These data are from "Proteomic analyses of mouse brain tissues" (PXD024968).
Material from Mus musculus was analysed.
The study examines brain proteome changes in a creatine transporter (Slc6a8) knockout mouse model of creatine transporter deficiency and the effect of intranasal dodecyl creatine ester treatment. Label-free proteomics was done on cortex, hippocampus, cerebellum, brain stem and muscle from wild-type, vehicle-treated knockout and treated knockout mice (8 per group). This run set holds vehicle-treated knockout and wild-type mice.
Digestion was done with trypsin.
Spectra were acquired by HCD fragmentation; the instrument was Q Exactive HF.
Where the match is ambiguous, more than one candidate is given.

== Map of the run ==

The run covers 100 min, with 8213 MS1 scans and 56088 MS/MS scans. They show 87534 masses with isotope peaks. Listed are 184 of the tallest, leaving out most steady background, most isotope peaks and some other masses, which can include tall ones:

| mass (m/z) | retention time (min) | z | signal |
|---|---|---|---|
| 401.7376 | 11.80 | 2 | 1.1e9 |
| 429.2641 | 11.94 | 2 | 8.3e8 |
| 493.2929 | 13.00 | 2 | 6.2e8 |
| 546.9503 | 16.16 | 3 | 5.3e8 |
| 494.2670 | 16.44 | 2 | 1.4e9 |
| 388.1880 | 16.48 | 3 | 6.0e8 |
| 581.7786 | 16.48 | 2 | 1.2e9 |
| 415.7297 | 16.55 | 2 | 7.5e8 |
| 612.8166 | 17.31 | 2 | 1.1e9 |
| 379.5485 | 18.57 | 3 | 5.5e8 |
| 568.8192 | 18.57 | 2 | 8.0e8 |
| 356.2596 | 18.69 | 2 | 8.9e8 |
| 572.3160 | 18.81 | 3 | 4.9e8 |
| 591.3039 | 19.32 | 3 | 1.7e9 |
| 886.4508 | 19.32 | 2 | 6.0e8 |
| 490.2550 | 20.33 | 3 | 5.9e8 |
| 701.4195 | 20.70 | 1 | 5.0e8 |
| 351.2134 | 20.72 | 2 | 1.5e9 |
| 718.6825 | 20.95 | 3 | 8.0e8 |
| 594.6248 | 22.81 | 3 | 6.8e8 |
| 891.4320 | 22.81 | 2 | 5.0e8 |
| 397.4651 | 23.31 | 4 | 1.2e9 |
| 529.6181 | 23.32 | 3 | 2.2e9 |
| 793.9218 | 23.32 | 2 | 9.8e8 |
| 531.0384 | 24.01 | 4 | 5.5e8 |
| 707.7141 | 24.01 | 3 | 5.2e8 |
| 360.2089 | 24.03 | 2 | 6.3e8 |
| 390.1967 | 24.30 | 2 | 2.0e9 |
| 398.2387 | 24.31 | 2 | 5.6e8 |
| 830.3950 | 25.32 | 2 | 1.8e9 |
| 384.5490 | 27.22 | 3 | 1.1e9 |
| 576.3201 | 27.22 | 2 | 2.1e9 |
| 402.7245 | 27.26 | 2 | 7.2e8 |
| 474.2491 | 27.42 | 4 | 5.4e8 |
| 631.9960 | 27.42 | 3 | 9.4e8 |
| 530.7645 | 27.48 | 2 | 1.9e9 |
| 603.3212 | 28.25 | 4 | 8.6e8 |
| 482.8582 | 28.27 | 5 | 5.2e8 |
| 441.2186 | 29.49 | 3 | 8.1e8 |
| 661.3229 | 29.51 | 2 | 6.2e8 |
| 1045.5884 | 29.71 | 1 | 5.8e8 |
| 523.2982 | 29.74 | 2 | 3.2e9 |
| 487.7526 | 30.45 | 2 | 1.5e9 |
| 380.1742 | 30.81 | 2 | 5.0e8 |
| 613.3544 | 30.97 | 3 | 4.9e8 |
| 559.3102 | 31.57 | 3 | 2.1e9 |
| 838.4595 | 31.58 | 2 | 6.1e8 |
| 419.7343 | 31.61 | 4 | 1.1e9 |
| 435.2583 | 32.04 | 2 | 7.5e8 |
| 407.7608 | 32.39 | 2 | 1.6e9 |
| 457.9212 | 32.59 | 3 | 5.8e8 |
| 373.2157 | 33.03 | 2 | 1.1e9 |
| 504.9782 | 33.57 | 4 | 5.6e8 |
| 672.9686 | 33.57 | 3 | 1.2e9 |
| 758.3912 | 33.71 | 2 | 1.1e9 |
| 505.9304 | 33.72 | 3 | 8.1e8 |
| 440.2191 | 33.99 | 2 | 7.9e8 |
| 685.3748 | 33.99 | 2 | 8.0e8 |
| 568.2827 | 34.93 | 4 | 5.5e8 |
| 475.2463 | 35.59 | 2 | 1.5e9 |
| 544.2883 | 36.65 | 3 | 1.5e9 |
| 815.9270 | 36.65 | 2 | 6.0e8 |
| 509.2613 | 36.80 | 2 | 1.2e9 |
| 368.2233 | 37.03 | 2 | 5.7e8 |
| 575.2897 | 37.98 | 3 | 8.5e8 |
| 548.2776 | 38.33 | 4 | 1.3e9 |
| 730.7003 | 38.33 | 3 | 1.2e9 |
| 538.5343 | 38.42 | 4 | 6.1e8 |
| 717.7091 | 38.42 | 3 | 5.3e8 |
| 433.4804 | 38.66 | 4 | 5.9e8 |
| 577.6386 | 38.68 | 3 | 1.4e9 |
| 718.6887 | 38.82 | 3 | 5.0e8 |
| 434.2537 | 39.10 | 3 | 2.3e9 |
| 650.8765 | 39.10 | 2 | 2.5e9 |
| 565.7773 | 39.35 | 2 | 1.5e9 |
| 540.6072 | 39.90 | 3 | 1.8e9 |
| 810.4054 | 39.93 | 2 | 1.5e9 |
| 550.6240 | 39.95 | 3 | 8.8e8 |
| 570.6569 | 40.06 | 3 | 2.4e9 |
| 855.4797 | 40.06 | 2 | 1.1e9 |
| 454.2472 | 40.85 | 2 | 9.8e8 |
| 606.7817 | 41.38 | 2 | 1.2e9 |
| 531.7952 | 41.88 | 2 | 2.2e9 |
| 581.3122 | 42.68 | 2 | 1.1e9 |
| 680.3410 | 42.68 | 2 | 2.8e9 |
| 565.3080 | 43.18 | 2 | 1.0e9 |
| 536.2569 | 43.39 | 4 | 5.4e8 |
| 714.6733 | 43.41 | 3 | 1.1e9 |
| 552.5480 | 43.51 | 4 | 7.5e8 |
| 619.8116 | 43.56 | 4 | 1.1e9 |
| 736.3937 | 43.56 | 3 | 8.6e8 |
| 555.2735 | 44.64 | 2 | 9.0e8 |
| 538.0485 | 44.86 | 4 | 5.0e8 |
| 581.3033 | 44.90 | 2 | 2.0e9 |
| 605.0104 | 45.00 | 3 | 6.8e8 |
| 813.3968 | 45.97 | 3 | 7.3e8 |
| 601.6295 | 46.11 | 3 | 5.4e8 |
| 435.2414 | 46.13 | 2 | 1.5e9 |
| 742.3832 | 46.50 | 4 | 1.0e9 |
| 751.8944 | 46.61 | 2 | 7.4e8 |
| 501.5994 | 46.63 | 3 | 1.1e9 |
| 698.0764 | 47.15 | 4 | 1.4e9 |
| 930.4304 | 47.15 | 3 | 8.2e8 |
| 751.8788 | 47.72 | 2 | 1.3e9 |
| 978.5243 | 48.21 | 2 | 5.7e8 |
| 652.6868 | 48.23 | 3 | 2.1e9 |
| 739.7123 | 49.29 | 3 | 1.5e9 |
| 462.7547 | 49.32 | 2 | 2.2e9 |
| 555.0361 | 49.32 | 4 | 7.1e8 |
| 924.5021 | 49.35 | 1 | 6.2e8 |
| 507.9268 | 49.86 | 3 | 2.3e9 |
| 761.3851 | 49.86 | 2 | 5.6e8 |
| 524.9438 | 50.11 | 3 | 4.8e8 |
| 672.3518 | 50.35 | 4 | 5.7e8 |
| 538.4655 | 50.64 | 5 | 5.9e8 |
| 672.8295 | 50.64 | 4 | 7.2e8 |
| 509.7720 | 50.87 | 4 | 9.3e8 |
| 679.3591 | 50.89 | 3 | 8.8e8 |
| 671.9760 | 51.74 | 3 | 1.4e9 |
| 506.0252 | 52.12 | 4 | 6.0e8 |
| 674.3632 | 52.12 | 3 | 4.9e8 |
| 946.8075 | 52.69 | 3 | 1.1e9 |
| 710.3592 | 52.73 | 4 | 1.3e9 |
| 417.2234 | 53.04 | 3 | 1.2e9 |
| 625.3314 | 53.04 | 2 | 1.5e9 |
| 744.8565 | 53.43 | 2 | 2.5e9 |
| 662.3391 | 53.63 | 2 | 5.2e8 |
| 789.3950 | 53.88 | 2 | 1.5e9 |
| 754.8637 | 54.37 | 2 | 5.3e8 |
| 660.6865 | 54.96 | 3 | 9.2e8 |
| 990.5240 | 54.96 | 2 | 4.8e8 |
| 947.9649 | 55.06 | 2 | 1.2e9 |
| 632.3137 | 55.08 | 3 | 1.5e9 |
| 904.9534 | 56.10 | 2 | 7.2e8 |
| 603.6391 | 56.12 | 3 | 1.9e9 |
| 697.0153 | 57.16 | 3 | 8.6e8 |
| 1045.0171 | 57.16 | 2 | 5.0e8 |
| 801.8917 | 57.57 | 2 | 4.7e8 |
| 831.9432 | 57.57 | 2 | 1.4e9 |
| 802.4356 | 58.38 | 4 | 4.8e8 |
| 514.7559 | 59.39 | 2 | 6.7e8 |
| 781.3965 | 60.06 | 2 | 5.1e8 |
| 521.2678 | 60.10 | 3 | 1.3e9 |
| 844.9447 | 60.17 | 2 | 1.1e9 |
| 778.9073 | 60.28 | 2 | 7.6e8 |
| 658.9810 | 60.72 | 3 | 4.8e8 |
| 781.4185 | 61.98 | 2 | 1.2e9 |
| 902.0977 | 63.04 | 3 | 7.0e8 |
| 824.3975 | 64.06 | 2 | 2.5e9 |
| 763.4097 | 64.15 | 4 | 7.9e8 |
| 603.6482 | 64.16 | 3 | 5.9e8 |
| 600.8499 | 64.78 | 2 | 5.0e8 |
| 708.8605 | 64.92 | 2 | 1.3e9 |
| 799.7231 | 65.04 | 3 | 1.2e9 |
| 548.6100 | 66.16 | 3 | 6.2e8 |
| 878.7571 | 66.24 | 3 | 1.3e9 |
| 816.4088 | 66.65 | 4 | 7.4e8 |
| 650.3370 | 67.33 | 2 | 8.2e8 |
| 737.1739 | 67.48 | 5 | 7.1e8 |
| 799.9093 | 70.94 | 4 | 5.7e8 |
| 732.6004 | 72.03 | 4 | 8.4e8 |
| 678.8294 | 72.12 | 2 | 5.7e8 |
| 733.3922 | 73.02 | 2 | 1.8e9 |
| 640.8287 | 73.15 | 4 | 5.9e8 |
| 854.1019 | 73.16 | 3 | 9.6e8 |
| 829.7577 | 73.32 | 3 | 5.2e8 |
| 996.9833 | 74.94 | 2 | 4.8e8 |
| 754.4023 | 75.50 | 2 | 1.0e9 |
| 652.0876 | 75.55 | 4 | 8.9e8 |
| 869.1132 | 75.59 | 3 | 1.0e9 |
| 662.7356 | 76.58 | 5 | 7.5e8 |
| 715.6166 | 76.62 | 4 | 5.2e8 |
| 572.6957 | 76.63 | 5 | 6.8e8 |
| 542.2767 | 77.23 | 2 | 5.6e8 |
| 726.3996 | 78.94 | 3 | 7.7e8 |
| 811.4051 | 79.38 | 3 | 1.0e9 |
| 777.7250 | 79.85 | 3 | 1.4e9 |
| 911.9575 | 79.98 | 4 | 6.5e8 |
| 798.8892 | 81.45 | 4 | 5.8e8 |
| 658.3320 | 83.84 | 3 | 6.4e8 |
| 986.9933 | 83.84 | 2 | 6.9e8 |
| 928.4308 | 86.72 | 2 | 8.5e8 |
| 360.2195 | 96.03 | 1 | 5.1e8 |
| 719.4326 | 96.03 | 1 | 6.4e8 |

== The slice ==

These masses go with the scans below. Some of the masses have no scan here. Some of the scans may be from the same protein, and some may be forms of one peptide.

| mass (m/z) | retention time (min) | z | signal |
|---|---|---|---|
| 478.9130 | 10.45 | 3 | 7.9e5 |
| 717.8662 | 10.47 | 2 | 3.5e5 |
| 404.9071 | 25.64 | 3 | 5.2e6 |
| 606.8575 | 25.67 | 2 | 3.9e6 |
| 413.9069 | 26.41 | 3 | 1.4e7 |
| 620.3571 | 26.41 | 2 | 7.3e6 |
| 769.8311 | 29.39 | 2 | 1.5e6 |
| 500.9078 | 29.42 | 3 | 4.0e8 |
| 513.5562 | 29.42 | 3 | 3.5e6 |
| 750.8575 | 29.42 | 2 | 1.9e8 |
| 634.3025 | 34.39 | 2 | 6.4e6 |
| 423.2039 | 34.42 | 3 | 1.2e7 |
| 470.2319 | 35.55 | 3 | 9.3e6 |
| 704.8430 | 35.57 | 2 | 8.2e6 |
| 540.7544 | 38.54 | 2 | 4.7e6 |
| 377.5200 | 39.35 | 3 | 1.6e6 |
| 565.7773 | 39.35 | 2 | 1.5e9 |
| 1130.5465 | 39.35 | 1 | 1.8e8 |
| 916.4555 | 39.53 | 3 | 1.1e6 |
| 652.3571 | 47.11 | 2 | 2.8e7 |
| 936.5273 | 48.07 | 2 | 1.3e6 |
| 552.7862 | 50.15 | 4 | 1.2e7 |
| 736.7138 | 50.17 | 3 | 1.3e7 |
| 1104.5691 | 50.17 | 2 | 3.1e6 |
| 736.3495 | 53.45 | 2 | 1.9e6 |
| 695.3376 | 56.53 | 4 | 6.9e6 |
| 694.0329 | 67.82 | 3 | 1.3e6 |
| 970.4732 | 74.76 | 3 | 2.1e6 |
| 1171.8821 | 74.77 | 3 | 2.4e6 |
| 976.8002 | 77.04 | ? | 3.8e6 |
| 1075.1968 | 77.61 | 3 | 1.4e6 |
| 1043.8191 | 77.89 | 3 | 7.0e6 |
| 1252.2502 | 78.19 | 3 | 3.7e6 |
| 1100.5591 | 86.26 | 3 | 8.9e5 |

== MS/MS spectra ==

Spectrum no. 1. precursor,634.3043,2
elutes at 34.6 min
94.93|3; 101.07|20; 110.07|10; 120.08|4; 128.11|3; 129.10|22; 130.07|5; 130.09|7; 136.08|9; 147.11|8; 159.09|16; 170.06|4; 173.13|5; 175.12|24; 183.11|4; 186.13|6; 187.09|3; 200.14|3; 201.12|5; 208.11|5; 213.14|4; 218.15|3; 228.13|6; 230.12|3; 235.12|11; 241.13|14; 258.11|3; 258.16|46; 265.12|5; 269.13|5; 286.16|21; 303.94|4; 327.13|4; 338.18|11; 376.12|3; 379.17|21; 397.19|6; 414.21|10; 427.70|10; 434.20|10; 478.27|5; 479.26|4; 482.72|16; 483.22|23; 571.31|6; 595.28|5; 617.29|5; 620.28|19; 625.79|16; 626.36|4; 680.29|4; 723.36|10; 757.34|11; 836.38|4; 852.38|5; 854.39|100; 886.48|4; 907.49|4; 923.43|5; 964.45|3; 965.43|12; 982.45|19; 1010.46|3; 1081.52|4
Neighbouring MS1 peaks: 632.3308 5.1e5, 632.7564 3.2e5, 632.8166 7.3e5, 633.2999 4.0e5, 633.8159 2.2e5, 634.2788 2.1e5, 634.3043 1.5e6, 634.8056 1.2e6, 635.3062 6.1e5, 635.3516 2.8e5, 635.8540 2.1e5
Likeliest peptide: WVQPHWSGDR - confident
Peak annotations: {"101.07": "imm. Q", "110.07": "imm. H", "159.09": "imm. W", "175.12": "y1", "200.14": "internal VQ-CO", "228.13": "internal VQ", "235.12": "internal PH", "258.16": "a2", "286.16": "b2", "379.17": "y6 2+", "397.19": "b3-NH3", "414.21": "b3", "427.70": "y7 2+", "434.20": "y4", "482.72": "y8-H2O 2+", "483.22": "y8-NH3 2+", "620.28": "y5", "625.79": "prec-NH3 2+", "757.34": "y6", "836.38": "y7-H2O", "854.39": "y7", "964.45": "y8-H2O", "965.43": "y8-NH3", "982.45": "y8", "1081.52": "y9"}

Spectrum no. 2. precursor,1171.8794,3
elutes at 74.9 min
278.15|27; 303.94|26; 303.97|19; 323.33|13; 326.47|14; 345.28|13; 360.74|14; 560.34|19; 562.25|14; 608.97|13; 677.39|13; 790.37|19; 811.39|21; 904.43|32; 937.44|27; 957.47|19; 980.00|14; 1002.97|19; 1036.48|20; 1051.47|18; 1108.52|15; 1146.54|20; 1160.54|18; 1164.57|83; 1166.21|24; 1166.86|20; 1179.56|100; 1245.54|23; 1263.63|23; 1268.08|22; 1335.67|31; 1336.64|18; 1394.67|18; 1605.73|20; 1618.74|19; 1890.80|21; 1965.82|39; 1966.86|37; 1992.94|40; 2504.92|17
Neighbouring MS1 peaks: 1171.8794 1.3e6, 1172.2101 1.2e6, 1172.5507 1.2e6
Likeliest peptide: FRC[Carbamidomethyl]PETLFQPSFIGMESAGIHETTYNSIMK, carrying a sodium ion in place of a proton (+21.982 Da) at an undetermined site - possible
Peak annotations: {"278.15": "y2", "904.43": "b7", "957.47": "y8", "1166.21": "prec-NH3 3+", "1179.56": "b9", "1245.54": "y10", "1605.73": "y28 2+", "1618.74": "b28 2+", "1890.80": "y17"}

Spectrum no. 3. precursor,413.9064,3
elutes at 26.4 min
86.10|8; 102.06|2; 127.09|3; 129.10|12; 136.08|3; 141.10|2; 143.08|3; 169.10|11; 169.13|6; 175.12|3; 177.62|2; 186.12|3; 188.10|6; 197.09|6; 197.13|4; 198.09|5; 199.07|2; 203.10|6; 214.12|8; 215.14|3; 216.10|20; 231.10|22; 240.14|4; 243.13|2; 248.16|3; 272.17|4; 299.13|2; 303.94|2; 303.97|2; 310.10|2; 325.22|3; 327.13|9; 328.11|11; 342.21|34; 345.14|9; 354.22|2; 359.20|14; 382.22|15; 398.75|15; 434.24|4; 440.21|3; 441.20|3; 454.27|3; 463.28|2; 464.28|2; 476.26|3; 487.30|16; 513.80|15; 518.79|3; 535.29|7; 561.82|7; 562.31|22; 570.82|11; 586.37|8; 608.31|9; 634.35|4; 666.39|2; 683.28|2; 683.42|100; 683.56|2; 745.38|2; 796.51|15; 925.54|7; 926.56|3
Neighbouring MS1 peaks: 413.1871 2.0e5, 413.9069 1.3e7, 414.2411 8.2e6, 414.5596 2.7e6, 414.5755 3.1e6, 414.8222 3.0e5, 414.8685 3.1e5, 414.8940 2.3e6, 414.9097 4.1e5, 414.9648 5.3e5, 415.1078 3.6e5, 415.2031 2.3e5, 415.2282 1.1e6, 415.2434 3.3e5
Likeliest peptide: VNTELPVKSPR - confident
Peak annotations: {"86.10": "imm. L/I", "102.06": "imm. E", "169.13": "internal PV-CO", "175.12": "y1", "186.12": "a2", "188.10": "internal NT-CO", "197.09": "b2-NH3", "197.13": "internal PV", "198.09": "internal NT-H2O", "203.10": "internal TE-CO", "214.12": "b2", "215.14": "internal EL-CO", "216.10": "internal NT", "231.10": "internal TE", "243.13": "internal EL", "272.17": "y2", "325.22": "internal PVK", "327.13": "internal NTE-H2O", "342.21": "y6 2+", "345.14": "internal NTE", "359.20": "y3", "398.75": "y7 2+", "454.27": "y8-H2O 2+", "463.28": "y8 2+", "476.26": "b9-NH3 2+", "487.30": "y4", "513.80": "y9 2+", "561.82": "y10-H2O 2+", "562.31": "y10-NH3 2+", "570.82": "y10 2+", "586.37": "y5", "666.39": "y6-NH3", "683.42": "y6", "796.51": "y7", "925.54": "y8"}

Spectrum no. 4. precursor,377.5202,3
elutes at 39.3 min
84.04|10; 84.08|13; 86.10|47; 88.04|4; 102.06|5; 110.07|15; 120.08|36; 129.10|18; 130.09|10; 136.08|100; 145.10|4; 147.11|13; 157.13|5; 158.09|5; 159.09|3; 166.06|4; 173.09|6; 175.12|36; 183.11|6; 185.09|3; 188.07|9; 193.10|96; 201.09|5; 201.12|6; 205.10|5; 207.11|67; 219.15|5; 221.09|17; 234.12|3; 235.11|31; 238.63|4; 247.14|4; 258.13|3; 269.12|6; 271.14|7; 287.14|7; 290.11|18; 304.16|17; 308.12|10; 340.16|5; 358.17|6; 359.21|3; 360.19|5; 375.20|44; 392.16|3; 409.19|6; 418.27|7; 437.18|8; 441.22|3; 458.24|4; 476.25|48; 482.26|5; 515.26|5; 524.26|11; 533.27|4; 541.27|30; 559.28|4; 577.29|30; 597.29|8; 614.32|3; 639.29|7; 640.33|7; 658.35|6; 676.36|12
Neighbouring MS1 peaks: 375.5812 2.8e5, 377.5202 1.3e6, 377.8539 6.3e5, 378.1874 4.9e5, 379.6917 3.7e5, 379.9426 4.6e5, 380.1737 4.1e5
Likeliest peptide: GYSFVTTAER - confident
Peak annotations: {"84.04": "imm. E-H2O", "102.06": "imm. E", "120.08": "imm. F", "136.08": "imm. Y", "145.10": "internal TA-CO", "158.09": "y1-NH3", "173.09": "internal TA", "175.12": "y1", "183.11": "internal VT-H2O", "193.10": "a2", "201.09": "internal AE", "201.12": "internal VT", "207.11": "internal SF-CO", "219.15": "internal FV-CO", "221.09": "b2", "235.11": "internal SF", "238.63": "y4 2+", "247.14": "internal FV", "287.14": "y2-NH3", "290.11": "b3-H2O", "304.16": "y2", "308.12": "b3", "358.17": "y3-NH3", "375.20": "y3", "437.18": "b4-H2O", "458.24": "y4-H2O", "476.25": "y4", "559.28": "y5-H2O", "577.29": "y5", "658.35": "y6-H2O", "676.36": "y6"}

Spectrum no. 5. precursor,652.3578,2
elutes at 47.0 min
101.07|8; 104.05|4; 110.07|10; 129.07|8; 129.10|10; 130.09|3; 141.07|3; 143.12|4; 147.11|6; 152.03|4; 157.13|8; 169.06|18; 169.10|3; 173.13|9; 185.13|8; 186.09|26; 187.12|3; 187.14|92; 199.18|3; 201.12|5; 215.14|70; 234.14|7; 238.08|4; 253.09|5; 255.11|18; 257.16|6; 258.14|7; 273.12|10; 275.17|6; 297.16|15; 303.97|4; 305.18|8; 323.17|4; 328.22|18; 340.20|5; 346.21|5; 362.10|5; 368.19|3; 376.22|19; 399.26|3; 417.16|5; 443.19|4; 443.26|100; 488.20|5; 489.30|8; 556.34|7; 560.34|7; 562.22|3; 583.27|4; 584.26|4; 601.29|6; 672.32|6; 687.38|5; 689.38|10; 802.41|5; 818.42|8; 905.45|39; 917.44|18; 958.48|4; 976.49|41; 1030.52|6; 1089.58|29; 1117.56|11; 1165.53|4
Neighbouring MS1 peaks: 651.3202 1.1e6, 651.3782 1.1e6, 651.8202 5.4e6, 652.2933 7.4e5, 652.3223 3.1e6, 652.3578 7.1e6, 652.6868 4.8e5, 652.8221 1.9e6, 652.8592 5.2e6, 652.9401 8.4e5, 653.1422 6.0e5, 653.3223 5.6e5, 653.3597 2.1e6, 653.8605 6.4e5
Likeliest peptide: TLLASEEAIAASK - confident
Peak annotations: {"129.10": "y1-H2O", "130.09": "y1-NH3", "147.11": "y1", "157.13": "internal LA-CO", "185.13": "internal LA", "187.14": "a2", "215.14": "b2", "234.14": "y2", "305.18": "y3", "328.22": "b3", "376.22": "y4", "399.26": "b4", "417.16": "internal ASEE", "489.30": "y5", "560.34": "y6", "689.38": "y7", "818.42": "y8", "905.45": "y9", "958.48": "y10-H2O", "976.49": "y10", "1089.58": "y11"}

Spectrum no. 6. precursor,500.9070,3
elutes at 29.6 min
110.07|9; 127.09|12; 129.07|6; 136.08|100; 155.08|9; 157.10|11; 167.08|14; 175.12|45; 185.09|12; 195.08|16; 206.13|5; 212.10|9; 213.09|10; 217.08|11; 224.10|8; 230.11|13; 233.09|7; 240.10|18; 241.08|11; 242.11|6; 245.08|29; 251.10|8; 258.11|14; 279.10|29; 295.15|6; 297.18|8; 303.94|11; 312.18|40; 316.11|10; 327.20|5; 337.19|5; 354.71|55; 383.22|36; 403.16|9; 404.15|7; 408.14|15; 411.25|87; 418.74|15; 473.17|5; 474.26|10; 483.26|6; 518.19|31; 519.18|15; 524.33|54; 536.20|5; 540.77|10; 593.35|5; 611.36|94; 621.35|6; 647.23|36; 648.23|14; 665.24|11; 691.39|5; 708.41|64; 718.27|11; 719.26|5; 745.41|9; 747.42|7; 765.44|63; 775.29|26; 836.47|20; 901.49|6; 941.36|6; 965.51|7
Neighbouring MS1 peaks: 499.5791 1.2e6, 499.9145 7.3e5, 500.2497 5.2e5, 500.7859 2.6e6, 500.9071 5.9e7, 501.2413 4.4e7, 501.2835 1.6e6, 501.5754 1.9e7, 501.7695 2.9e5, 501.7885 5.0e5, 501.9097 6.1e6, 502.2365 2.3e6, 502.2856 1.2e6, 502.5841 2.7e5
Likeliest peptide: QEYDEAGPSIVHR - confident
Peak annotations: {"110.07": "imm. H", "127.09": "internal GP-CO", "129.07": "internal AG", "136.08": "imm. Y", "155.08": "internal GP", "157.10": "internal PS-CO", "167.08": "internal PS-H2O", "175.12": "y1", "185.09": "internal PS", "206.13": "y3 2+", "217.08": "internal DE-CO", "224.10": "internal GPS-H2O", "230.11": "a2", "240.10": "b2-H2O", "241.08": "b2-NH3", "242.11": "internal GPS", "245.08": "internal DE", "251.10": "internal YD-CO", "258.11": "b2", "279.10": "internal YD", "297.18": "y5-H2O 2+", "312.18": "y2", "316.11": "internal DEA", "354.71": "y6 2+", "383.22": "y7 2+", "403.16": "b3-H2O", "404.15": "b3-NH3", "408.14": "internal EYD", "411.25": "y3", "418.74": "y8 2+", "474.26": "y9-H2O 2+", "483.26": "y9 2+", "518.19": "b4-H2O", "524.33": "y4", "536.20": "b4", "540.77": "y10 2+", "593.35": "y5-H2O", "611.36": "y5", "647.23": "b5-H2O", "665.24": "b5", "691.39": "y6-NH3", "708.41": "y6", "718.27": "b6-H2O", "747.42": "y7-H2O", "765.44": "y7", "775.29": "b7-H2O", "836.47": "y8", "965.51": "y9"}

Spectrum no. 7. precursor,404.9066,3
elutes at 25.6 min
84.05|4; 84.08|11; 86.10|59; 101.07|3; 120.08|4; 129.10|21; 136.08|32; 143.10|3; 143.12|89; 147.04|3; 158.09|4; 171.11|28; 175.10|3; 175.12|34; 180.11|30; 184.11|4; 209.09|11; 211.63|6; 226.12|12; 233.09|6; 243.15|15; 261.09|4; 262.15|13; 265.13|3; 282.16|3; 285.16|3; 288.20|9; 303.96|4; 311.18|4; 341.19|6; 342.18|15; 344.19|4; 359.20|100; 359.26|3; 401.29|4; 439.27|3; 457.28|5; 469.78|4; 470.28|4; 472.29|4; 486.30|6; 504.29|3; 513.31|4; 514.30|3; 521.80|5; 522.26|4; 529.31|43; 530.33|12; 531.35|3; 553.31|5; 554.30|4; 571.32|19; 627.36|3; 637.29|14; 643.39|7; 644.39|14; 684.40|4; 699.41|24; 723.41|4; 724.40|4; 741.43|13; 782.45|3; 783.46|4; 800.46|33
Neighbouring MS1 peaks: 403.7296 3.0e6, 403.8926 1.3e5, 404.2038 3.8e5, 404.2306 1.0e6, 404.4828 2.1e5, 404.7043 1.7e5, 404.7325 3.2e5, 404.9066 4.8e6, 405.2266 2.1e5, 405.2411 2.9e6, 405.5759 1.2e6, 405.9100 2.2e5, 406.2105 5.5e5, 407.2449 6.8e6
Likeliest peptide: AVNKTGIGLPSR - confident
Peak annotations: {"84.08": "imm. K-NH3", "86.10": "imm. L/I", "143.12": "a2", "158.09": "y1-NH3", "171.11": "b2", "175.12": "y1", "180.11": "y3 2+", "243.15": "internal NK", "262.15": "y2", "285.16": "b3", "341.19": "y3-H2O", "342.18": "y3-NH3", "344.19": "internal NKT", "359.20": "y3", "472.29": "y4", "486.30": "a5", "514.30": "b5", "521.80": "y10 2+", "529.31": "y5", "553.31": "b6-H2O", "571.32": "b6", "684.40": "b7", "699.41": "y7", "723.41": "b8-H2O", "724.40": "b8-NH3", "741.43": "b8", "782.45": "y8-H2O", "800.46": "y8"}

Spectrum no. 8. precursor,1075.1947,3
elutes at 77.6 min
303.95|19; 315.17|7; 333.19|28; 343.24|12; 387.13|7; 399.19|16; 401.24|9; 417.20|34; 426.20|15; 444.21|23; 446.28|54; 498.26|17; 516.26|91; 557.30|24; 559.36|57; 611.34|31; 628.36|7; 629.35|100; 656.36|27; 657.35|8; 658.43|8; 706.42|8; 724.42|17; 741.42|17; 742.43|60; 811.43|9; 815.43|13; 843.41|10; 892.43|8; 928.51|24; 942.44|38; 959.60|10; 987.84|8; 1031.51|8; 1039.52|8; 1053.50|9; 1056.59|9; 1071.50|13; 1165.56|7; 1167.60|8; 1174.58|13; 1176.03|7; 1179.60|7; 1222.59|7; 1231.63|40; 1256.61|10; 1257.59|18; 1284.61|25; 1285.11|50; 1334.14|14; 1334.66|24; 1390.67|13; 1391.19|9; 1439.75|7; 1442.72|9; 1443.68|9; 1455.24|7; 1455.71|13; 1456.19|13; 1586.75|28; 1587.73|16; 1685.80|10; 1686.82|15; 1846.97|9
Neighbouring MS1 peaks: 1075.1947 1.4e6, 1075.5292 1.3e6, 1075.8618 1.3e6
Likeliest peptide: DAKELVGYYIEASVVGSGKWEPC[Carbamidomethyl]NNNPVK - probable
Peak annotations: {"315.17": "b3", "343.24": "y3", "387.13": "internal EPC[Carbamidomethyl]", "426.20": "b4-H2O", "444.21": "b4", "557.30": "b5", "656.36": "b6", "843.41": "y15 2+", "942.44": "y8", "1039.52": "b9", "1071.50": "y9", "1165.56": "y21-H2O 2+", "1174.58": "y21 2+", "1257.59": "y10", "1284.61": "y23 2+", "1285.11": "y23 2+ 13C", "1334.14": "y24 2+", "1334.66": "b12-H2O", "1390.67": "y25 2+", "1586.75": "y14", "1685.80": "y15"}

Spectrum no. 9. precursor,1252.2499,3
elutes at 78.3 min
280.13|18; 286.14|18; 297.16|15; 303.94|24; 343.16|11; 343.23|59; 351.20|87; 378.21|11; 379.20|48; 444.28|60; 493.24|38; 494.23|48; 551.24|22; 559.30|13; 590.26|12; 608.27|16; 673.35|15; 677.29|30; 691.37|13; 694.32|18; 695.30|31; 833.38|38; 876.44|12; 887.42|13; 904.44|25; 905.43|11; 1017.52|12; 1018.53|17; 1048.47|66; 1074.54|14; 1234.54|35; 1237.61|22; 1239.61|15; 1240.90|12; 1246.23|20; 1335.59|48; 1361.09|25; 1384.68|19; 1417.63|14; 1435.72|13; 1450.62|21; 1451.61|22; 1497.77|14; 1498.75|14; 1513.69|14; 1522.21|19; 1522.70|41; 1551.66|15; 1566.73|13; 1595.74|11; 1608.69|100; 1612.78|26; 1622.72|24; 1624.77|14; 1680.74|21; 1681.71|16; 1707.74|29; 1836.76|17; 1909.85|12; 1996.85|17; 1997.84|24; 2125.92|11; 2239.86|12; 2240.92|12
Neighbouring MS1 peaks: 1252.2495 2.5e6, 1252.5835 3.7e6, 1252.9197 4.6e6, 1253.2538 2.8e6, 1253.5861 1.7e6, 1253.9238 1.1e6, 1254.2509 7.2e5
Likeliest peptide: QPAVDGGSPILGYFIDKC[Carbamidomethyl]EVGTDTWSQC[Carbamidomethyl]NDTPVK - probable
Peak annotations: {"280.13": "b3-NH3", "286.14": "internal AVD", "297.16": "b3", "343.16": "internal AVDG", "343.23": "y3", "378.21": "b4-H2O", "379.20": "b4-NH3", "444.28": "y4", "493.24": "b5-H2O", "494.23": "b5-NH3", "551.24": "b6-NH3", "559.30": "y5", "608.27": "b7-NH3", "673.35": "y6", "694.32": "b8-H2O", "695.30": "b8-NH3", "833.38": "y7", "904.44": "b10-H2O", "905.43": "b10-NH3", "1017.52": "b11-H2O", "1018.53": "b11-NH3", "1048.47": "y9", "1074.54": "b12-H2O", "1234.54": "y10", "1237.61": "b13-H2O", "1246.23": "prec-H2O 3+", "1335.59": "y11", "1384.68": "b14-H2O", "1450.62": "y12", "1497.77": "b15-H2O", "1498.75": "b15-NH3", "1513.69": "y26-NH3 2+", "1522.21": "y26 2+", "1522.70": "y26 2+ 13C", "1551.66": "y13", "1608.69": "y14", "1612.78": "b16-H2O", "1622.72": "y29 2+", "1707.74": "y15", "1996.85": "y17"}

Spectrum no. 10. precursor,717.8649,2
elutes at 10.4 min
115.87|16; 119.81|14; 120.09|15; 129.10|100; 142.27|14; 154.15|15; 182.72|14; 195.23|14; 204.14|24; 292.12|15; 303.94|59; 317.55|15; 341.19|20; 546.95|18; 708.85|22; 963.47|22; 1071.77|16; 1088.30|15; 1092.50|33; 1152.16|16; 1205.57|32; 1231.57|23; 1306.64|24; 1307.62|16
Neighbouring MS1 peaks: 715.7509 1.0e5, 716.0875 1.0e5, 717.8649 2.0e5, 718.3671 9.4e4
Likeliest peptide: KTLEETQTYHGK - confident
Peak annotations: {"129.10": "y1-H2O", "204.14": "y2", "341.19": "y3", "708.85": "prec-H2O 2+", "963.47": "y8", "1092.50": "y9", "1205.57": "y10", "1231.57": "b10", "1306.64": "y11"}

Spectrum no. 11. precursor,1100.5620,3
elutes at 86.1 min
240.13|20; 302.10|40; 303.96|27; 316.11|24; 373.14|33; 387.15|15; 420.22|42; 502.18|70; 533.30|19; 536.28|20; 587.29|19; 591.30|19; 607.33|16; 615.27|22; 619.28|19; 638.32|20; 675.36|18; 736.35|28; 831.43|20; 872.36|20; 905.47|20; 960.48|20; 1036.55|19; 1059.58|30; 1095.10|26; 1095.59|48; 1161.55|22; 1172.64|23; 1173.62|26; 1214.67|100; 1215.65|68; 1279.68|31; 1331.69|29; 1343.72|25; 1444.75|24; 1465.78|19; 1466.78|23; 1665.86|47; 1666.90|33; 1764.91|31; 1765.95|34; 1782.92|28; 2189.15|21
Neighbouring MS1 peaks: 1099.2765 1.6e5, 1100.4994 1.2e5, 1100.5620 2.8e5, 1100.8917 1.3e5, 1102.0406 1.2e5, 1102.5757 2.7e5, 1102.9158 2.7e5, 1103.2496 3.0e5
Likeliest peptide: DADAEIEGAPAAPLDVVSLDANKDYIIISWK - probable
Peak annotations: {"240.13": "internal APA", "302.10": "b3", "316.11": "internal DAE", "373.14": "b4", "387.15": "internal ADAE", "420.22": "y3", "502.18": "b5", "533.30": "y4", "615.27": "b6", "872.36": "b9", "1095.10": "y19 2+", "1214.67": "y22 2+", "1279.68": "y10", "1465.78": "y12", "1466.78": "y12 13C", "1665.86": "y14", "2189.15": "y19"}

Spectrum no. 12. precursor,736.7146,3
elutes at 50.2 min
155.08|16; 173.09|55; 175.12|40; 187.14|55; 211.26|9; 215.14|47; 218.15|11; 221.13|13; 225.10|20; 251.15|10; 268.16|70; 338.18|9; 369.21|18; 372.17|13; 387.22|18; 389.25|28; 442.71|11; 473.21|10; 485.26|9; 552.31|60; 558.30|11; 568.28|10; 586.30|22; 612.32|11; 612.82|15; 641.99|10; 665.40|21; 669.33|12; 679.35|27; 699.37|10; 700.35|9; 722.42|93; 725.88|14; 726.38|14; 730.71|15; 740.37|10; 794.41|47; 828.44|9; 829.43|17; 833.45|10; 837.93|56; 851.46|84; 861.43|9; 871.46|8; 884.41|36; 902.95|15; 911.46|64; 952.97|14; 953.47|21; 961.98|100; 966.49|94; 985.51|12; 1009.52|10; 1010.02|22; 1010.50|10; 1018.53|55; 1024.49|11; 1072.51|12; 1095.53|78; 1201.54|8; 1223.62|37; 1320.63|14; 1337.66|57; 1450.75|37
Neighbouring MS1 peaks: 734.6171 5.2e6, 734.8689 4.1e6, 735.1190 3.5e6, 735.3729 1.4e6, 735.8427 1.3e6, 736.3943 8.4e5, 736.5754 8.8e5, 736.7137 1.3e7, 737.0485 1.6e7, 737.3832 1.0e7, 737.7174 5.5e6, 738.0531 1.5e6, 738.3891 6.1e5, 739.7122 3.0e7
Likeliest peptide: ATLTFSHLNKEDEGLYTIR - confident
Peak annotations: {"155.08": "b2-H2O", "173.09": "b2", "175.12": "y1", "187.14": "internal TL-CO", "215.14": "internal TL", "225.10": "internal SH", "251.15": "internal HL", "268.16": "b3-H2O", "338.18": "internal SHL", "369.21": "b4-H2O", "372.17": "internal FSH", "387.22": "b4", "389.25": "y3", "473.21": "internal TFSH", "552.31": "y4", "612.32": "y10 2+", "612.82": "b11-H2O 2+", "665.40": "y5", "669.33": "y11 2+", "679.35": "y17 3+", "722.42": "y6", "725.88": "y12 2+", "726.38": "y12 2+ 13C", "730.71": "prec-H2O 3+", "740.37": "b7-H2O", "794.41": "y13 2+", "833.45": "y7-H2O", "837.93": "y14 2+", "851.46": "y7", "871.46": "b8", "902.95": "y15-NH3 2+", "911.46": "y15 2+", "952.97": "y16-H2O 2+", "953.47": "y16-NH3 2+", "961.98": "y16 2+", "966.49": "y8", "985.51": "b9", "1009.52": "y17-H2O 2+", "1010.02": "y17-NH3 2+", "1018.53": "y17 2+", "1095.53": "y9", "1223.62": "y10", "1320.63": "y11-NH3", "1337.66": "y11", "1450.75": "y12"}

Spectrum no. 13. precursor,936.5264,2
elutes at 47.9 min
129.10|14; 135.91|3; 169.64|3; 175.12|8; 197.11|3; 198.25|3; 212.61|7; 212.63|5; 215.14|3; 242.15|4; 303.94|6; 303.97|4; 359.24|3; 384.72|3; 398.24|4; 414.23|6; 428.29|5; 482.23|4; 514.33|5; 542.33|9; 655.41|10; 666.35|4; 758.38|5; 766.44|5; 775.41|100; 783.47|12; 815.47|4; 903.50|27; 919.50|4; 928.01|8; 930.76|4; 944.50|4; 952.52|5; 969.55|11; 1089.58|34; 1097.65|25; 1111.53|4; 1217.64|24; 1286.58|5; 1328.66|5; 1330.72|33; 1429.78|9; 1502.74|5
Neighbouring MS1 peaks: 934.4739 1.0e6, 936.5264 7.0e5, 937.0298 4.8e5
Likeliest peptide: KNSLVLQWKPPVYSGR - confident
Peak annotations: {"175.12": "y1", "414.23": "internal NSLV", "482.23": "y4", "514.33": "a5", "542.33": "b5", "655.41": "b6", "758.38": "y7-NH3", "766.44": "b7-NH3", "775.41": "y7", "783.47": "b7", "903.50": "y8", "928.01": "prec-NH3 2+", "952.52": "b8-NH3", "969.55": "b8", "1089.58": "y9", "1097.65": "b9", "1217.64": "y10", "1330.72": "y11", "1429.78": "y12"}

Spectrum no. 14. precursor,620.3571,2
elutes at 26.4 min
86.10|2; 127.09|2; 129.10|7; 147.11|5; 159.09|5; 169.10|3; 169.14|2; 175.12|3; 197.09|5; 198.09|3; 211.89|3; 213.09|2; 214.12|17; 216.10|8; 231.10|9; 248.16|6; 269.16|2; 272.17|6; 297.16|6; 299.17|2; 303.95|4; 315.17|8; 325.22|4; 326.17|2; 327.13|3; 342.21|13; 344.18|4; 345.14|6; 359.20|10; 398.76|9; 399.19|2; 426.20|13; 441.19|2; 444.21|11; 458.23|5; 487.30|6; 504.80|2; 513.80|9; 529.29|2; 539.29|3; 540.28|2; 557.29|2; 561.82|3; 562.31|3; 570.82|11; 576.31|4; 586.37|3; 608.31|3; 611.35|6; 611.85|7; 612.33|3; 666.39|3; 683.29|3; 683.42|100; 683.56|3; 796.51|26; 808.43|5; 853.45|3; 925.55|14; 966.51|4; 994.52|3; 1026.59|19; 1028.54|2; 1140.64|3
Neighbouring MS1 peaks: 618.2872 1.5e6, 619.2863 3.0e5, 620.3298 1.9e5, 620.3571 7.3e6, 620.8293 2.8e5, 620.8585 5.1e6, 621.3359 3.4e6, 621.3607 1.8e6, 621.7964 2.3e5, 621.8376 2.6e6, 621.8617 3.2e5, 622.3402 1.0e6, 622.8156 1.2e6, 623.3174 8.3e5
The same neutral mass as scan 3, at another charge and at about the same time. The peaks in common include that scan's y5, y6, y6 2+, y7, y7 2+, y8, y9 2+ and y10 2+.
Likeliest peptide: VNTELPVKSPR - confident
Peak annotations: {"86.10": "imm. L/I", "175.12": "y1", "197.09": "b2-NH3", "198.09": "internal NT-H2O", "213.09": "internal TE-H2O", "214.12": "b2", "216.10": "internal NT", "231.10": "internal TE", "272.17": "y2", "297.16": "b3-H2O", "315.17": "b3", "325.22": "internal PVK", "326.17": "internal TEL-H2O", "327.13": "internal NTE-H2O", "342.21": "y6 2+", "344.18": "internal TEL", "345.14": "internal NTE", "359.20": "y3", "398.76": "y7 2+", "426.20": "b4-H2O", "444.21": "b4", "458.23": "internal NTEL", "487.30": "y4", "504.80": "y9-H2O 2+", "513.80": "y9 2+", "539.29": "b5-H2O", "557.29": "b5", "561.82": "y10-H2O 2+", "562.31": "y10-NH3 2+", "570.82": "y10 2+", "586.37": "y5", "611.35": "prec-H2O 2+", "611.85": "prec-NH3 2+", "666.39": "y6-NH3", "683.42": "y6", "796.51": "y7", "925.55": "y8", "1026.59": "y9", "1140.64": "y10"}

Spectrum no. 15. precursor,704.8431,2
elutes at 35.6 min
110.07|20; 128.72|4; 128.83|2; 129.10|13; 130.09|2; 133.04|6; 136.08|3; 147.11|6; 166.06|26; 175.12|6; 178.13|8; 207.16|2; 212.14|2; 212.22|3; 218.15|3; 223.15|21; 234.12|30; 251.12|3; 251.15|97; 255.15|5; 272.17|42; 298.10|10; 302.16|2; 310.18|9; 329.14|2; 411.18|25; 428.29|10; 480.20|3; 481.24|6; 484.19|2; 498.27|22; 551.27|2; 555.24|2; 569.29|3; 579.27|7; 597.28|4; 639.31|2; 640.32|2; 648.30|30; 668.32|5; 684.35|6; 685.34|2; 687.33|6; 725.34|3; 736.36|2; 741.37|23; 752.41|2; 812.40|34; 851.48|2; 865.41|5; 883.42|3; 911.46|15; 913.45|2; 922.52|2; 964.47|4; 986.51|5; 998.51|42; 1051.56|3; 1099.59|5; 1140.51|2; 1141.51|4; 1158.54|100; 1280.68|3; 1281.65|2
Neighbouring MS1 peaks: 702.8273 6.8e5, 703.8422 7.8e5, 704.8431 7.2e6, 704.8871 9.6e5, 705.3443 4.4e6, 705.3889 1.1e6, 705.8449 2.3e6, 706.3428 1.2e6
Likeliest peptide: LHC[Carbamidomethyl]SVAGWPEPR - confident
Peak annotations: {"110.07": "imm. H", "133.04": "imm. C(cam)", "175.12": "y1", "223.15": "a2", "251.15": "b2", "255.15": "y2-NH3", "272.17": "y2", "298.10": "internal HC[Carbamidomethyl]", "411.18": "b3", "480.20": "b4-H2O", "481.24": "y4-NH3", "498.27": "y4", "569.29": "a5", "579.27": "b5-H2O", "597.28": "b5", "648.30": "y11 2+", "668.32": "b6", "684.35": "y5", "725.34": "b7", "741.37": "y6", "812.40": "y7", "998.51": "y9", "1140.51": "y10-H2O", "1141.51": "y10-NH3", "1158.54": "y10"}

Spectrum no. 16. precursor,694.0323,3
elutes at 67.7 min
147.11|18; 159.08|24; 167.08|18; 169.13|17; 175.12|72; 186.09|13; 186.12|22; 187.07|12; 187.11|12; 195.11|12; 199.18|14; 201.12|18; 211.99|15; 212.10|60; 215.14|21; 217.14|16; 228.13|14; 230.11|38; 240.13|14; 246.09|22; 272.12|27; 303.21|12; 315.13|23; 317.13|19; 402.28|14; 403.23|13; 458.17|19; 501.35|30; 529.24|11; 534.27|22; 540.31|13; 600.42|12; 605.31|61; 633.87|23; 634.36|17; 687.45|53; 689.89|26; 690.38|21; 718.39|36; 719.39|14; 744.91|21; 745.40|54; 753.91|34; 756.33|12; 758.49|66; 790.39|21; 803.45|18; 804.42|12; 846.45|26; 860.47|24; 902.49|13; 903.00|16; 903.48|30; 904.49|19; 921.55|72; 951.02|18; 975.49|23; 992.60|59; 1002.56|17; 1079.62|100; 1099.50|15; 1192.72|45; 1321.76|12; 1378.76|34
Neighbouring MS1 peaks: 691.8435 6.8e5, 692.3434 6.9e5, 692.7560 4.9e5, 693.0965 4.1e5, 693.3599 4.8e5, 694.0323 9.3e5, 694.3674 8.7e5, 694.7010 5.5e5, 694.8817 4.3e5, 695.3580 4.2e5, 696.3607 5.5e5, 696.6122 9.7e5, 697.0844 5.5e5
Likeliest peptide: ASAMNVQGELSAYASVVVKR - confident
Peak annotations: {"159.08": "b2", "175.12": "y1", "186.09": "internal QG", "187.07": "internal GE", "187.11": "internal SV", "201.12": "internal LS", "212.10": "b3-H2O", "228.13": "internal VQ", "230.11": "b3", "246.09": "internal MN", "303.21": "y2", "315.13": "internal QGE", "317.13": "internal AMN", "402.28": "y3", "458.17": "b5-NH3", "501.35": "y4", "540.31": "y10 2+", "600.42": "y5", "687.45": "y6", "689.89": "y13 2+", "744.91": "y14-H2O 2+", "745.40": "y14-NH3 2+", "753.91": "y14 2+", "758.49": "y7", "803.45": "y15 2+", "860.47": "y16 2+", "921.55": "y8", "992.60": "y9", "1079.62": "y10", "1192.72": "y11", "1321.76": "y12", "1378.76": "y13"}

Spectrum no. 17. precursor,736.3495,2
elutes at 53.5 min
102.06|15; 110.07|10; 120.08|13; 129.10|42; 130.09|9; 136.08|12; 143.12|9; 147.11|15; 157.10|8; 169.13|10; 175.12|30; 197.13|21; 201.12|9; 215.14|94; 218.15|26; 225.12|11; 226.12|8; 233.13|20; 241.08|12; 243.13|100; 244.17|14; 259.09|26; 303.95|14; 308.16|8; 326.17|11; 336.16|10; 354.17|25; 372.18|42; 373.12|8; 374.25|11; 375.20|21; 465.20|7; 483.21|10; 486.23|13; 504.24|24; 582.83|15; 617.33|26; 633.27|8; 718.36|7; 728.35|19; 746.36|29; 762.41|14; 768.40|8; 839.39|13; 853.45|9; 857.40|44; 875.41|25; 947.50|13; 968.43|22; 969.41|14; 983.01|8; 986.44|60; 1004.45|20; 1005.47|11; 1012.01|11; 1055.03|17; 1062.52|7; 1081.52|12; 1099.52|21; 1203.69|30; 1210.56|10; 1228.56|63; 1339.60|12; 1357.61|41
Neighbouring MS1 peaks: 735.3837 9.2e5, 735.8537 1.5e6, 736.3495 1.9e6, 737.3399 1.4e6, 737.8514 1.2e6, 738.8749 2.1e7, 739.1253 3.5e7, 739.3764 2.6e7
Likeliest peptide: no peptide assigned

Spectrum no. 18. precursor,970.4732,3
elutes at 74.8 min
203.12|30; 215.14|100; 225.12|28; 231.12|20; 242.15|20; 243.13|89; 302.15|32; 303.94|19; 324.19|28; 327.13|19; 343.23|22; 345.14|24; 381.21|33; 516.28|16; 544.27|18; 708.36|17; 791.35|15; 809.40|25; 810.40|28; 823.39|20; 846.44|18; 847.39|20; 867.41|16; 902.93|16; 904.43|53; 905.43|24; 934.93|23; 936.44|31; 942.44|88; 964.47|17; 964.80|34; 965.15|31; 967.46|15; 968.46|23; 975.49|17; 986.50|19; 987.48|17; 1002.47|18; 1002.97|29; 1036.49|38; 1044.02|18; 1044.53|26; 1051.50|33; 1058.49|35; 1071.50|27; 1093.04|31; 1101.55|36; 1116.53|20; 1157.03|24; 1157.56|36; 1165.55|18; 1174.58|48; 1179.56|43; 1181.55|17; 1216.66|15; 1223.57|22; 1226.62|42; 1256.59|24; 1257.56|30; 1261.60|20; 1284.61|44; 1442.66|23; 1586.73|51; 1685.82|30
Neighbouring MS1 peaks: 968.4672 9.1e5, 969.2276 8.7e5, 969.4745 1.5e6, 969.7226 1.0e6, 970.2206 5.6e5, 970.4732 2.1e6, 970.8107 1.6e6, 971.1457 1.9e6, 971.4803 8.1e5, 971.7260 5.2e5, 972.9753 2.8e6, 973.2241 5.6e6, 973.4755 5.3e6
Relative to scan 8, the neutral mass is about 314.16 Da lighter. Recurring here: scan 8's y3, y8, y9, y10, y14, y15, y21 2+ and y23 2+. Shifted by that mass: that scan's b5 to 243.13 (b2 here).
Likeliest peptide: ELVGYYIEASVVGSGKWEPC[Carbamidomethyl]NNNPVK - confident
Peak annotations: {"215.14": "a2", "225.12": "b2-H2O", "243.13": "b2", "324.19": "b3-H2O", "343.23": "y3", "381.21": "b4-H2O", "544.27": "b5-H2O", "936.44": "y17 2+", "942.44": "y8", "964.47": "prec-H2O 3+", "964.80": "prec-NH3 3+", "967.46": "b8", "975.49": "b18-H2O 2+", "1036.49": "y19 2+", "1071.50": "y9", "1093.04": "y20 2+", "1165.55": "y21-H2O 2+", "1174.58": "y21 2+", "1257.56": "y10", "1284.61": "y23 2+", "1442.66": "y12", "1586.73": "y14", "1685.82": "y15"}

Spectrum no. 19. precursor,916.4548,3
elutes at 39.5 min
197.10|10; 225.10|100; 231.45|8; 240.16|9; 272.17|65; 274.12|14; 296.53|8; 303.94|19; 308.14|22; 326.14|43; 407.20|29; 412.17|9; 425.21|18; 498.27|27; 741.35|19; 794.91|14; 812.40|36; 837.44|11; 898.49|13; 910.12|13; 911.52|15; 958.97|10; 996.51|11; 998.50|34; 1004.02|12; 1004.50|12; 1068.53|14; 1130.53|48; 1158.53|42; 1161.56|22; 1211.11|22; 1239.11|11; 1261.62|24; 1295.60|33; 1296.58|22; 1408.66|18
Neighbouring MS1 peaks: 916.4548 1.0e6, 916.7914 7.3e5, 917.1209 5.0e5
Likeliest peptide: SHTVWEKENVKLHC[Carbamidomethyl]SVAGWPEPR selected as M+1 - confident
Peak annotations: {"197.10": "a2", "225.10": "b2", "272.17": "y2", "308.14": "b3-H2O", "326.14": "b3", "407.20": "b4-H2O", "425.21": "b4", "498.27": "y4", "741.35": "y6", "794.91": "b13 2+", "812.40": "y7", "910.12": "prec-H2O 3+", "958.97": "b16-H2O 2+", "998.50": "y9", "1004.02": "y17 2+", "1068.53": "y18 2+", "1158.53": "y10", "1161.56": "y19 2+", "1211.11": "y20 2+", "1261.62": "y21 2+", "1295.60": "y11", "1408.66": "y12"}

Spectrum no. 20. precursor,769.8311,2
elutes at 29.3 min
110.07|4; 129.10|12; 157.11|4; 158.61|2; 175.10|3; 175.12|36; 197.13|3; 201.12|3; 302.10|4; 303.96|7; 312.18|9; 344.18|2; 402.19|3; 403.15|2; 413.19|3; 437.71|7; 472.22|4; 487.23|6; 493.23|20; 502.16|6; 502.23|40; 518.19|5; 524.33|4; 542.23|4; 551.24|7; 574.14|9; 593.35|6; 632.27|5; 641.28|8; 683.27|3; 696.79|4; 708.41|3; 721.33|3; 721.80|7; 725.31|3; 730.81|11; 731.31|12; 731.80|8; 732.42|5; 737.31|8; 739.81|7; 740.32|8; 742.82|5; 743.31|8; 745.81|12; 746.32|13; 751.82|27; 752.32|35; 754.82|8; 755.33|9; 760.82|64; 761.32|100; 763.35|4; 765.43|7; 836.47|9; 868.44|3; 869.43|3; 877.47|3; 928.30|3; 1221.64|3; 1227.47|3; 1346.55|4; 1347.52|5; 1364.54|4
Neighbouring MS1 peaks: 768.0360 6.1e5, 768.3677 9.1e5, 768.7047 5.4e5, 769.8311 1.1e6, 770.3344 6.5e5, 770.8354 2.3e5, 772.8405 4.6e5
Compared with scan 6, this peptide measures about 37.95 Da heavier. The peaks in common include scan 6's y1, y2, y4, y6, y7 and y8. Moved by the same mass: that scan's b4 to 574.14.
Likeliest peptide: QEYDEAGPSIVHR with a calcium ion in place of two protons (+37.947 Da); the site is not settled - probable
Peak annotations: {"110.07": "imm. H", "157.11": "y1-H2O", "175.12": "y1", "201.12": "internal SI", "312.18": "y2", "524.33": "y4", "574.14": "b4", "593.35": "y5-H2O", "696.79": "y12-H2O 2+", "708.41": "y6", "760.82": "prec-H2O 2+", "761.32": "prec-NH3 2+", "765.43": "y7", "836.47": "y8", "928.30": "b8", "1227.47": "b11", "1347.52": "b12-NH3", "1364.54": "b12"}

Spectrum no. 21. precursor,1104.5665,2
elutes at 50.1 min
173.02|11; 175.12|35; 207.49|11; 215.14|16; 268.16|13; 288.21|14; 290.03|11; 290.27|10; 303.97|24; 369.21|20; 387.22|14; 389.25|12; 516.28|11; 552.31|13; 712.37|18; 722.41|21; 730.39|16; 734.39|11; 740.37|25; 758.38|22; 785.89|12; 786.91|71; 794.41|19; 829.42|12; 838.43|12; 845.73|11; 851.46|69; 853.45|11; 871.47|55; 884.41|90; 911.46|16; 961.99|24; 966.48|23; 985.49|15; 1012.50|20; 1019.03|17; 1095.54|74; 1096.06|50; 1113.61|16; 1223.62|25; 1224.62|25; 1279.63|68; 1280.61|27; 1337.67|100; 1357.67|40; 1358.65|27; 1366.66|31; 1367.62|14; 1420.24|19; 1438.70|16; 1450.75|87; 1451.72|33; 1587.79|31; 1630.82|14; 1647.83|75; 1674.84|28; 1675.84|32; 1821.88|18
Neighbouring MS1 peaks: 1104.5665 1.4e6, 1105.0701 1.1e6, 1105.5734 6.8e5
Same neutral mass as scan 12, in a different charge state and at about the same time. The peaks in common include scan 12's y8, y9, y10, y11, y12, y13 2+, y15 2+ and y16 2+.
Likeliest peptide: ATLTFSHLNKEDEGLYTIR - confident
Peak annotations: {"175.12": "y1", "215.14": "internal TL", "268.16": "b3-H2O", "288.21": "y2", "369.21": "b4-H2O", "387.22": "b4", "389.25": "y3", "516.28": "b5-H2O", "552.31": "y4", "722.41": "y6", "730.39": "a7", "740.37": "b7-H2O", "758.38": "b7", "785.89": "y13-NH3 2+", "794.41": "y13 2+", "829.42": "y14-NH3 2+", "851.46": "y7", "853.45": "b8-H2O", "871.47": "b8", "911.46": "y15 2+", "961.99": "y16 2+", "966.48": "y8", "985.49": "b9", "1095.54": "y9", "1096.06": "prec-NH3 2+", "1113.61": "b10", "1223.62": "y10", "1224.62": "b11-H2O", "1337.67": "y11", "1357.67": "b12", "1450.75": "y12", "1587.79": "y13", "1674.84": "y14", "1675.84": "y14 13C", "1821.88": "y15"}
Likely also present: C[Carbamidomethyl]TAGATPLASPGLQPPAEDEAR, charge 2, m/z 1105.03; its peaks: y8 884.41, y12 1279.63, y13 1366.66, y16 1647.83

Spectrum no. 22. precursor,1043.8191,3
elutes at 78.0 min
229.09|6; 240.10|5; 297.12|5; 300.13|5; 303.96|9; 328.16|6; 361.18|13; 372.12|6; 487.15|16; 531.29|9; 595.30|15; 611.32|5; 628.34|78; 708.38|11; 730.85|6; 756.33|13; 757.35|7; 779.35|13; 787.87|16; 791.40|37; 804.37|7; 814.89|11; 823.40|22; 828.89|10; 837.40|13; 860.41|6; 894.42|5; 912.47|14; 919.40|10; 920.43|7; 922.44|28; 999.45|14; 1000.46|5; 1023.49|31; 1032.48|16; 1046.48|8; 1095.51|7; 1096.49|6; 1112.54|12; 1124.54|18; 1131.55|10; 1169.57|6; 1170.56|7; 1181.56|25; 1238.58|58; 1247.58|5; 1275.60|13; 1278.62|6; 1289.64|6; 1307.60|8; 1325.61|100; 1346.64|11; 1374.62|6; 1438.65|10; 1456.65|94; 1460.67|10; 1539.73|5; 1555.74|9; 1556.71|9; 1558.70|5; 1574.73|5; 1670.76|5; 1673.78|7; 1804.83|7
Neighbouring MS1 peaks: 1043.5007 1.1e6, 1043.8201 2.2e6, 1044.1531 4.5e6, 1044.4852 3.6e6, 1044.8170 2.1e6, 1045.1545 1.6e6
Likeliest peptide: C[Pyro-carbamidomethyl]DIDIRKDLYANNVMSGGTTMYPGIADR - likely
Peak annotations: {"229.09": "internal NN", "328.16": "internal NNV", "361.18": "y3", "372.12": "b3", "487.15": "b4", "531.29": "y5", "611.32": "y6-NH3", "628.34": "y6", "730.85": "b12 2+", "756.33": "b6", "779.35": "b13-NH3 2+", "787.87": "b13 2+", "791.40": "y7", "828.89": "b14-NH3 2+", "837.40": "b14 2+", "894.42": "b15-NH3 2+", "919.40": "y18-NH3 2+", "922.44": "y8", "999.45": "b8", "1000.46": "y19-H2O 2+", "1023.49": "y9", "1095.51": "b9-NH3", "1112.54": "b9", "1124.54": "y10", "1181.56": "y11", "1238.58": "y12", "1275.60": "b10", "1307.60": "y13-H2O", "1325.61": "y13", "1346.64": "b11", "1438.65": "y14-H2O", "1456.65": "y14", "1460.67": "b12", "1555.74": "y15", "1556.71": "b13-H2O", "1574.73": "b13", "1673.78": "b14", "1804.83": "b15"}

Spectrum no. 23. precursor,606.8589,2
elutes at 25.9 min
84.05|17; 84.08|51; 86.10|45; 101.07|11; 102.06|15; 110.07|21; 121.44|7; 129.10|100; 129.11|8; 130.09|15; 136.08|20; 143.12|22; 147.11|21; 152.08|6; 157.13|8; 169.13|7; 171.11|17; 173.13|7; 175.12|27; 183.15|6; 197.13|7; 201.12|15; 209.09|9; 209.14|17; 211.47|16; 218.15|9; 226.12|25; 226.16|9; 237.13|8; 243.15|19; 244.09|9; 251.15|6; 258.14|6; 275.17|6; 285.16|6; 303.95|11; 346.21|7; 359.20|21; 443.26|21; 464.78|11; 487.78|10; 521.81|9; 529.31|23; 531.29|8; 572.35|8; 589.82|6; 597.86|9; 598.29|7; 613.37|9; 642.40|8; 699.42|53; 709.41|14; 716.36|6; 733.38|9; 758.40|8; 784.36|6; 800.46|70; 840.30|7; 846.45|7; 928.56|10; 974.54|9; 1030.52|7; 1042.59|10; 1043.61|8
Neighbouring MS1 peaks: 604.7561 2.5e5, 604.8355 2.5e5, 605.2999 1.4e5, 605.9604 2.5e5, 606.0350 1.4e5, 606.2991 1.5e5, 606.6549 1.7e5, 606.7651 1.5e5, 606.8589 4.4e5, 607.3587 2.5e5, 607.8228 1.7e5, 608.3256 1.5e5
The same neutral mass as scan 7, in a different charge state and at about the same time. The peaks in common include scan 7's b2, b3, y1, y3, y5, y7, y8 and y10 2+.
Likeliest peptide: AVNKTGIGLPSR - confident
Peak annotations: {"84.08": "imm. K-NH3", "86.10": "imm. L/I", "129.11": "imm. R", "143.12": "a2", "171.11": "b2", "175.12": "y1", "285.16": "b3", "359.20": "y3", "443.26": "internal VNKT", "464.78": "y9 2+", "521.81": "y10 2+", "529.31": "y5", "597.86": "prec-H2O 2+", "642.40": "y6", "699.42": "y7", "800.46": "y8", "928.56": "y9", "1042.59": "y10"}

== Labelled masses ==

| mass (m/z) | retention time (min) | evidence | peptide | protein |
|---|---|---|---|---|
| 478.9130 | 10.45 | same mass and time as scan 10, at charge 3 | KTLEETQTYHGK | Myom1 |
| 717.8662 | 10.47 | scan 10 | KTLEETQTYHGK | Myom1 |
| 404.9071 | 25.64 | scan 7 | AVNKTGIGLPSR | Myom1 |
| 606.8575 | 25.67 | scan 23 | AVNKTGIGLPSR | Myom1 |
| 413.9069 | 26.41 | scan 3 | VNTELPVKSPR | Myom1 |
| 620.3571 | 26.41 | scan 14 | VNTELPVKSPR | Myom1 |
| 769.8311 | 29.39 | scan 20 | QEYDEAGPSIVHR with a calcium ion in place of two protons (+37.947 Da) (unlocalised) | Acta1 (or a close relative) |
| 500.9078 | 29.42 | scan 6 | QEYDEAGPSIVHR | Acta1 (or a close relative) |
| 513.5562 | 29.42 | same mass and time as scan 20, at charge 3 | QEYDEAGPSIVHR with a calcium ion in place of two protons (+37.947 Da); the site is not settled | Acta1 (or a close relative) |
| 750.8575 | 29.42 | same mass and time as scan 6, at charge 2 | QEYDEAGPSIVHR | Acta1 (or a close relative) |
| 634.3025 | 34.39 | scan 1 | WVQPHWSGDR | Myom1 |
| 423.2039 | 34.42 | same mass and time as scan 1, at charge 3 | WVQPHWSGDR | Myom1 |
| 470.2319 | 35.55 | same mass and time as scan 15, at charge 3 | LHC[Carbamidomethyl]SVAGWPEPR | Myom1 |
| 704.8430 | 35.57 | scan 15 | LHC[Carbamidomethyl]SVAGWPEPR | Myom1 |
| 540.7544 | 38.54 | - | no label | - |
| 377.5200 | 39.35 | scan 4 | GYSFVTTAER | Acta1 (or a close relative) |
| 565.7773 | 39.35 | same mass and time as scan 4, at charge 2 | GYSFVTTAER | Acta1 (or a close relative) |
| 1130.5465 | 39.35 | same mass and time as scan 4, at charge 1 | GYSFVTTAER | Acta1 (or a close relative) |
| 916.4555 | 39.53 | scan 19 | SHTVWEKENVKLHC[Carbamidomethyl]SVAGWPEPR selected as M+1 | Myom1 |
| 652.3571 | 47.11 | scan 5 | TLLASEEAIAASK | Myom1 |
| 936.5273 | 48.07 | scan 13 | KNSLVLQWKPPVYSGR | Myom1 |
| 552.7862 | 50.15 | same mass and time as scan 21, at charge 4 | ATLTFSHLNKEDEGLYTIR | Myom1 |
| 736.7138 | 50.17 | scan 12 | ATLTFSHLNKEDEGLYTIR | Myom1 |
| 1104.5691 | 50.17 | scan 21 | ATLTFSHLNKEDEGLYTIR | Myom1 |
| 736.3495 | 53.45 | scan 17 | no label | - |
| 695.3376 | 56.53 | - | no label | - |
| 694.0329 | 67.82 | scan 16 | ASAMNVQGELSAYASVVVKR | Myom1 |
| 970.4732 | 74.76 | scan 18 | ELVGYYIEASVVGSGKWEPC[Carbamidomethyl]NNNPVK | Myom1 |
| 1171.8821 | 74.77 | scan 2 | FRC[Carbamidomethyl]PETLFQPSFIGMESAGIHETTYNSIMK with a sodium ion in place of a proton (+21.982 Da) (unlocalised) (only a guess) | Acta1 (or a close relative), if the peptide is right |
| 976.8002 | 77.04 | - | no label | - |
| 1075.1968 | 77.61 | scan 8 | DAKELVGYYIEASVVGSGKWEPC[Carbamidomethyl]NNNPVK | Myom1 |
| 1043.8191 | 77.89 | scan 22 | C[Pyro-carbamidomethyl]DIDIRKDLYANNVMSGGTTMYPGIADR (uncertain) | Acta1, if the peptide is right |
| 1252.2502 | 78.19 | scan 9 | QPAVDGGSPILGYFIDKC[Carbamidomethyl]EVGTDTWSQC[Carbamidomethyl]NDTPVK | Myom1 |
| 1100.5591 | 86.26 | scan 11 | DADAEIEGAPAAPLDVVSLDANKDYIIISWK | Myom1 |

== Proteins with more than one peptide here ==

- Scans 1, 3, 5, 7, 8, 9, 10, 11, 12, 13, 14, 15, 16, 18, 19, 21 and 23: 14 peptides of Myomesin-1 (Myom1, Q62234). These scans cover residues 181-193, 237-248, 266-288, 333-352, 435-463, 481-545, 566-577, 666-676, 744-772 and 1034-1049 of its 1667 residues.
- Scans 4, 6 and 20: 2 peptides of Actin, alpha skeletal muscle (Acta1, P68134). These scans cover residues 199-208 and 362-374 of its 377 residues. Each could also come from a close relative. Scans 2 and 22 may belong here too.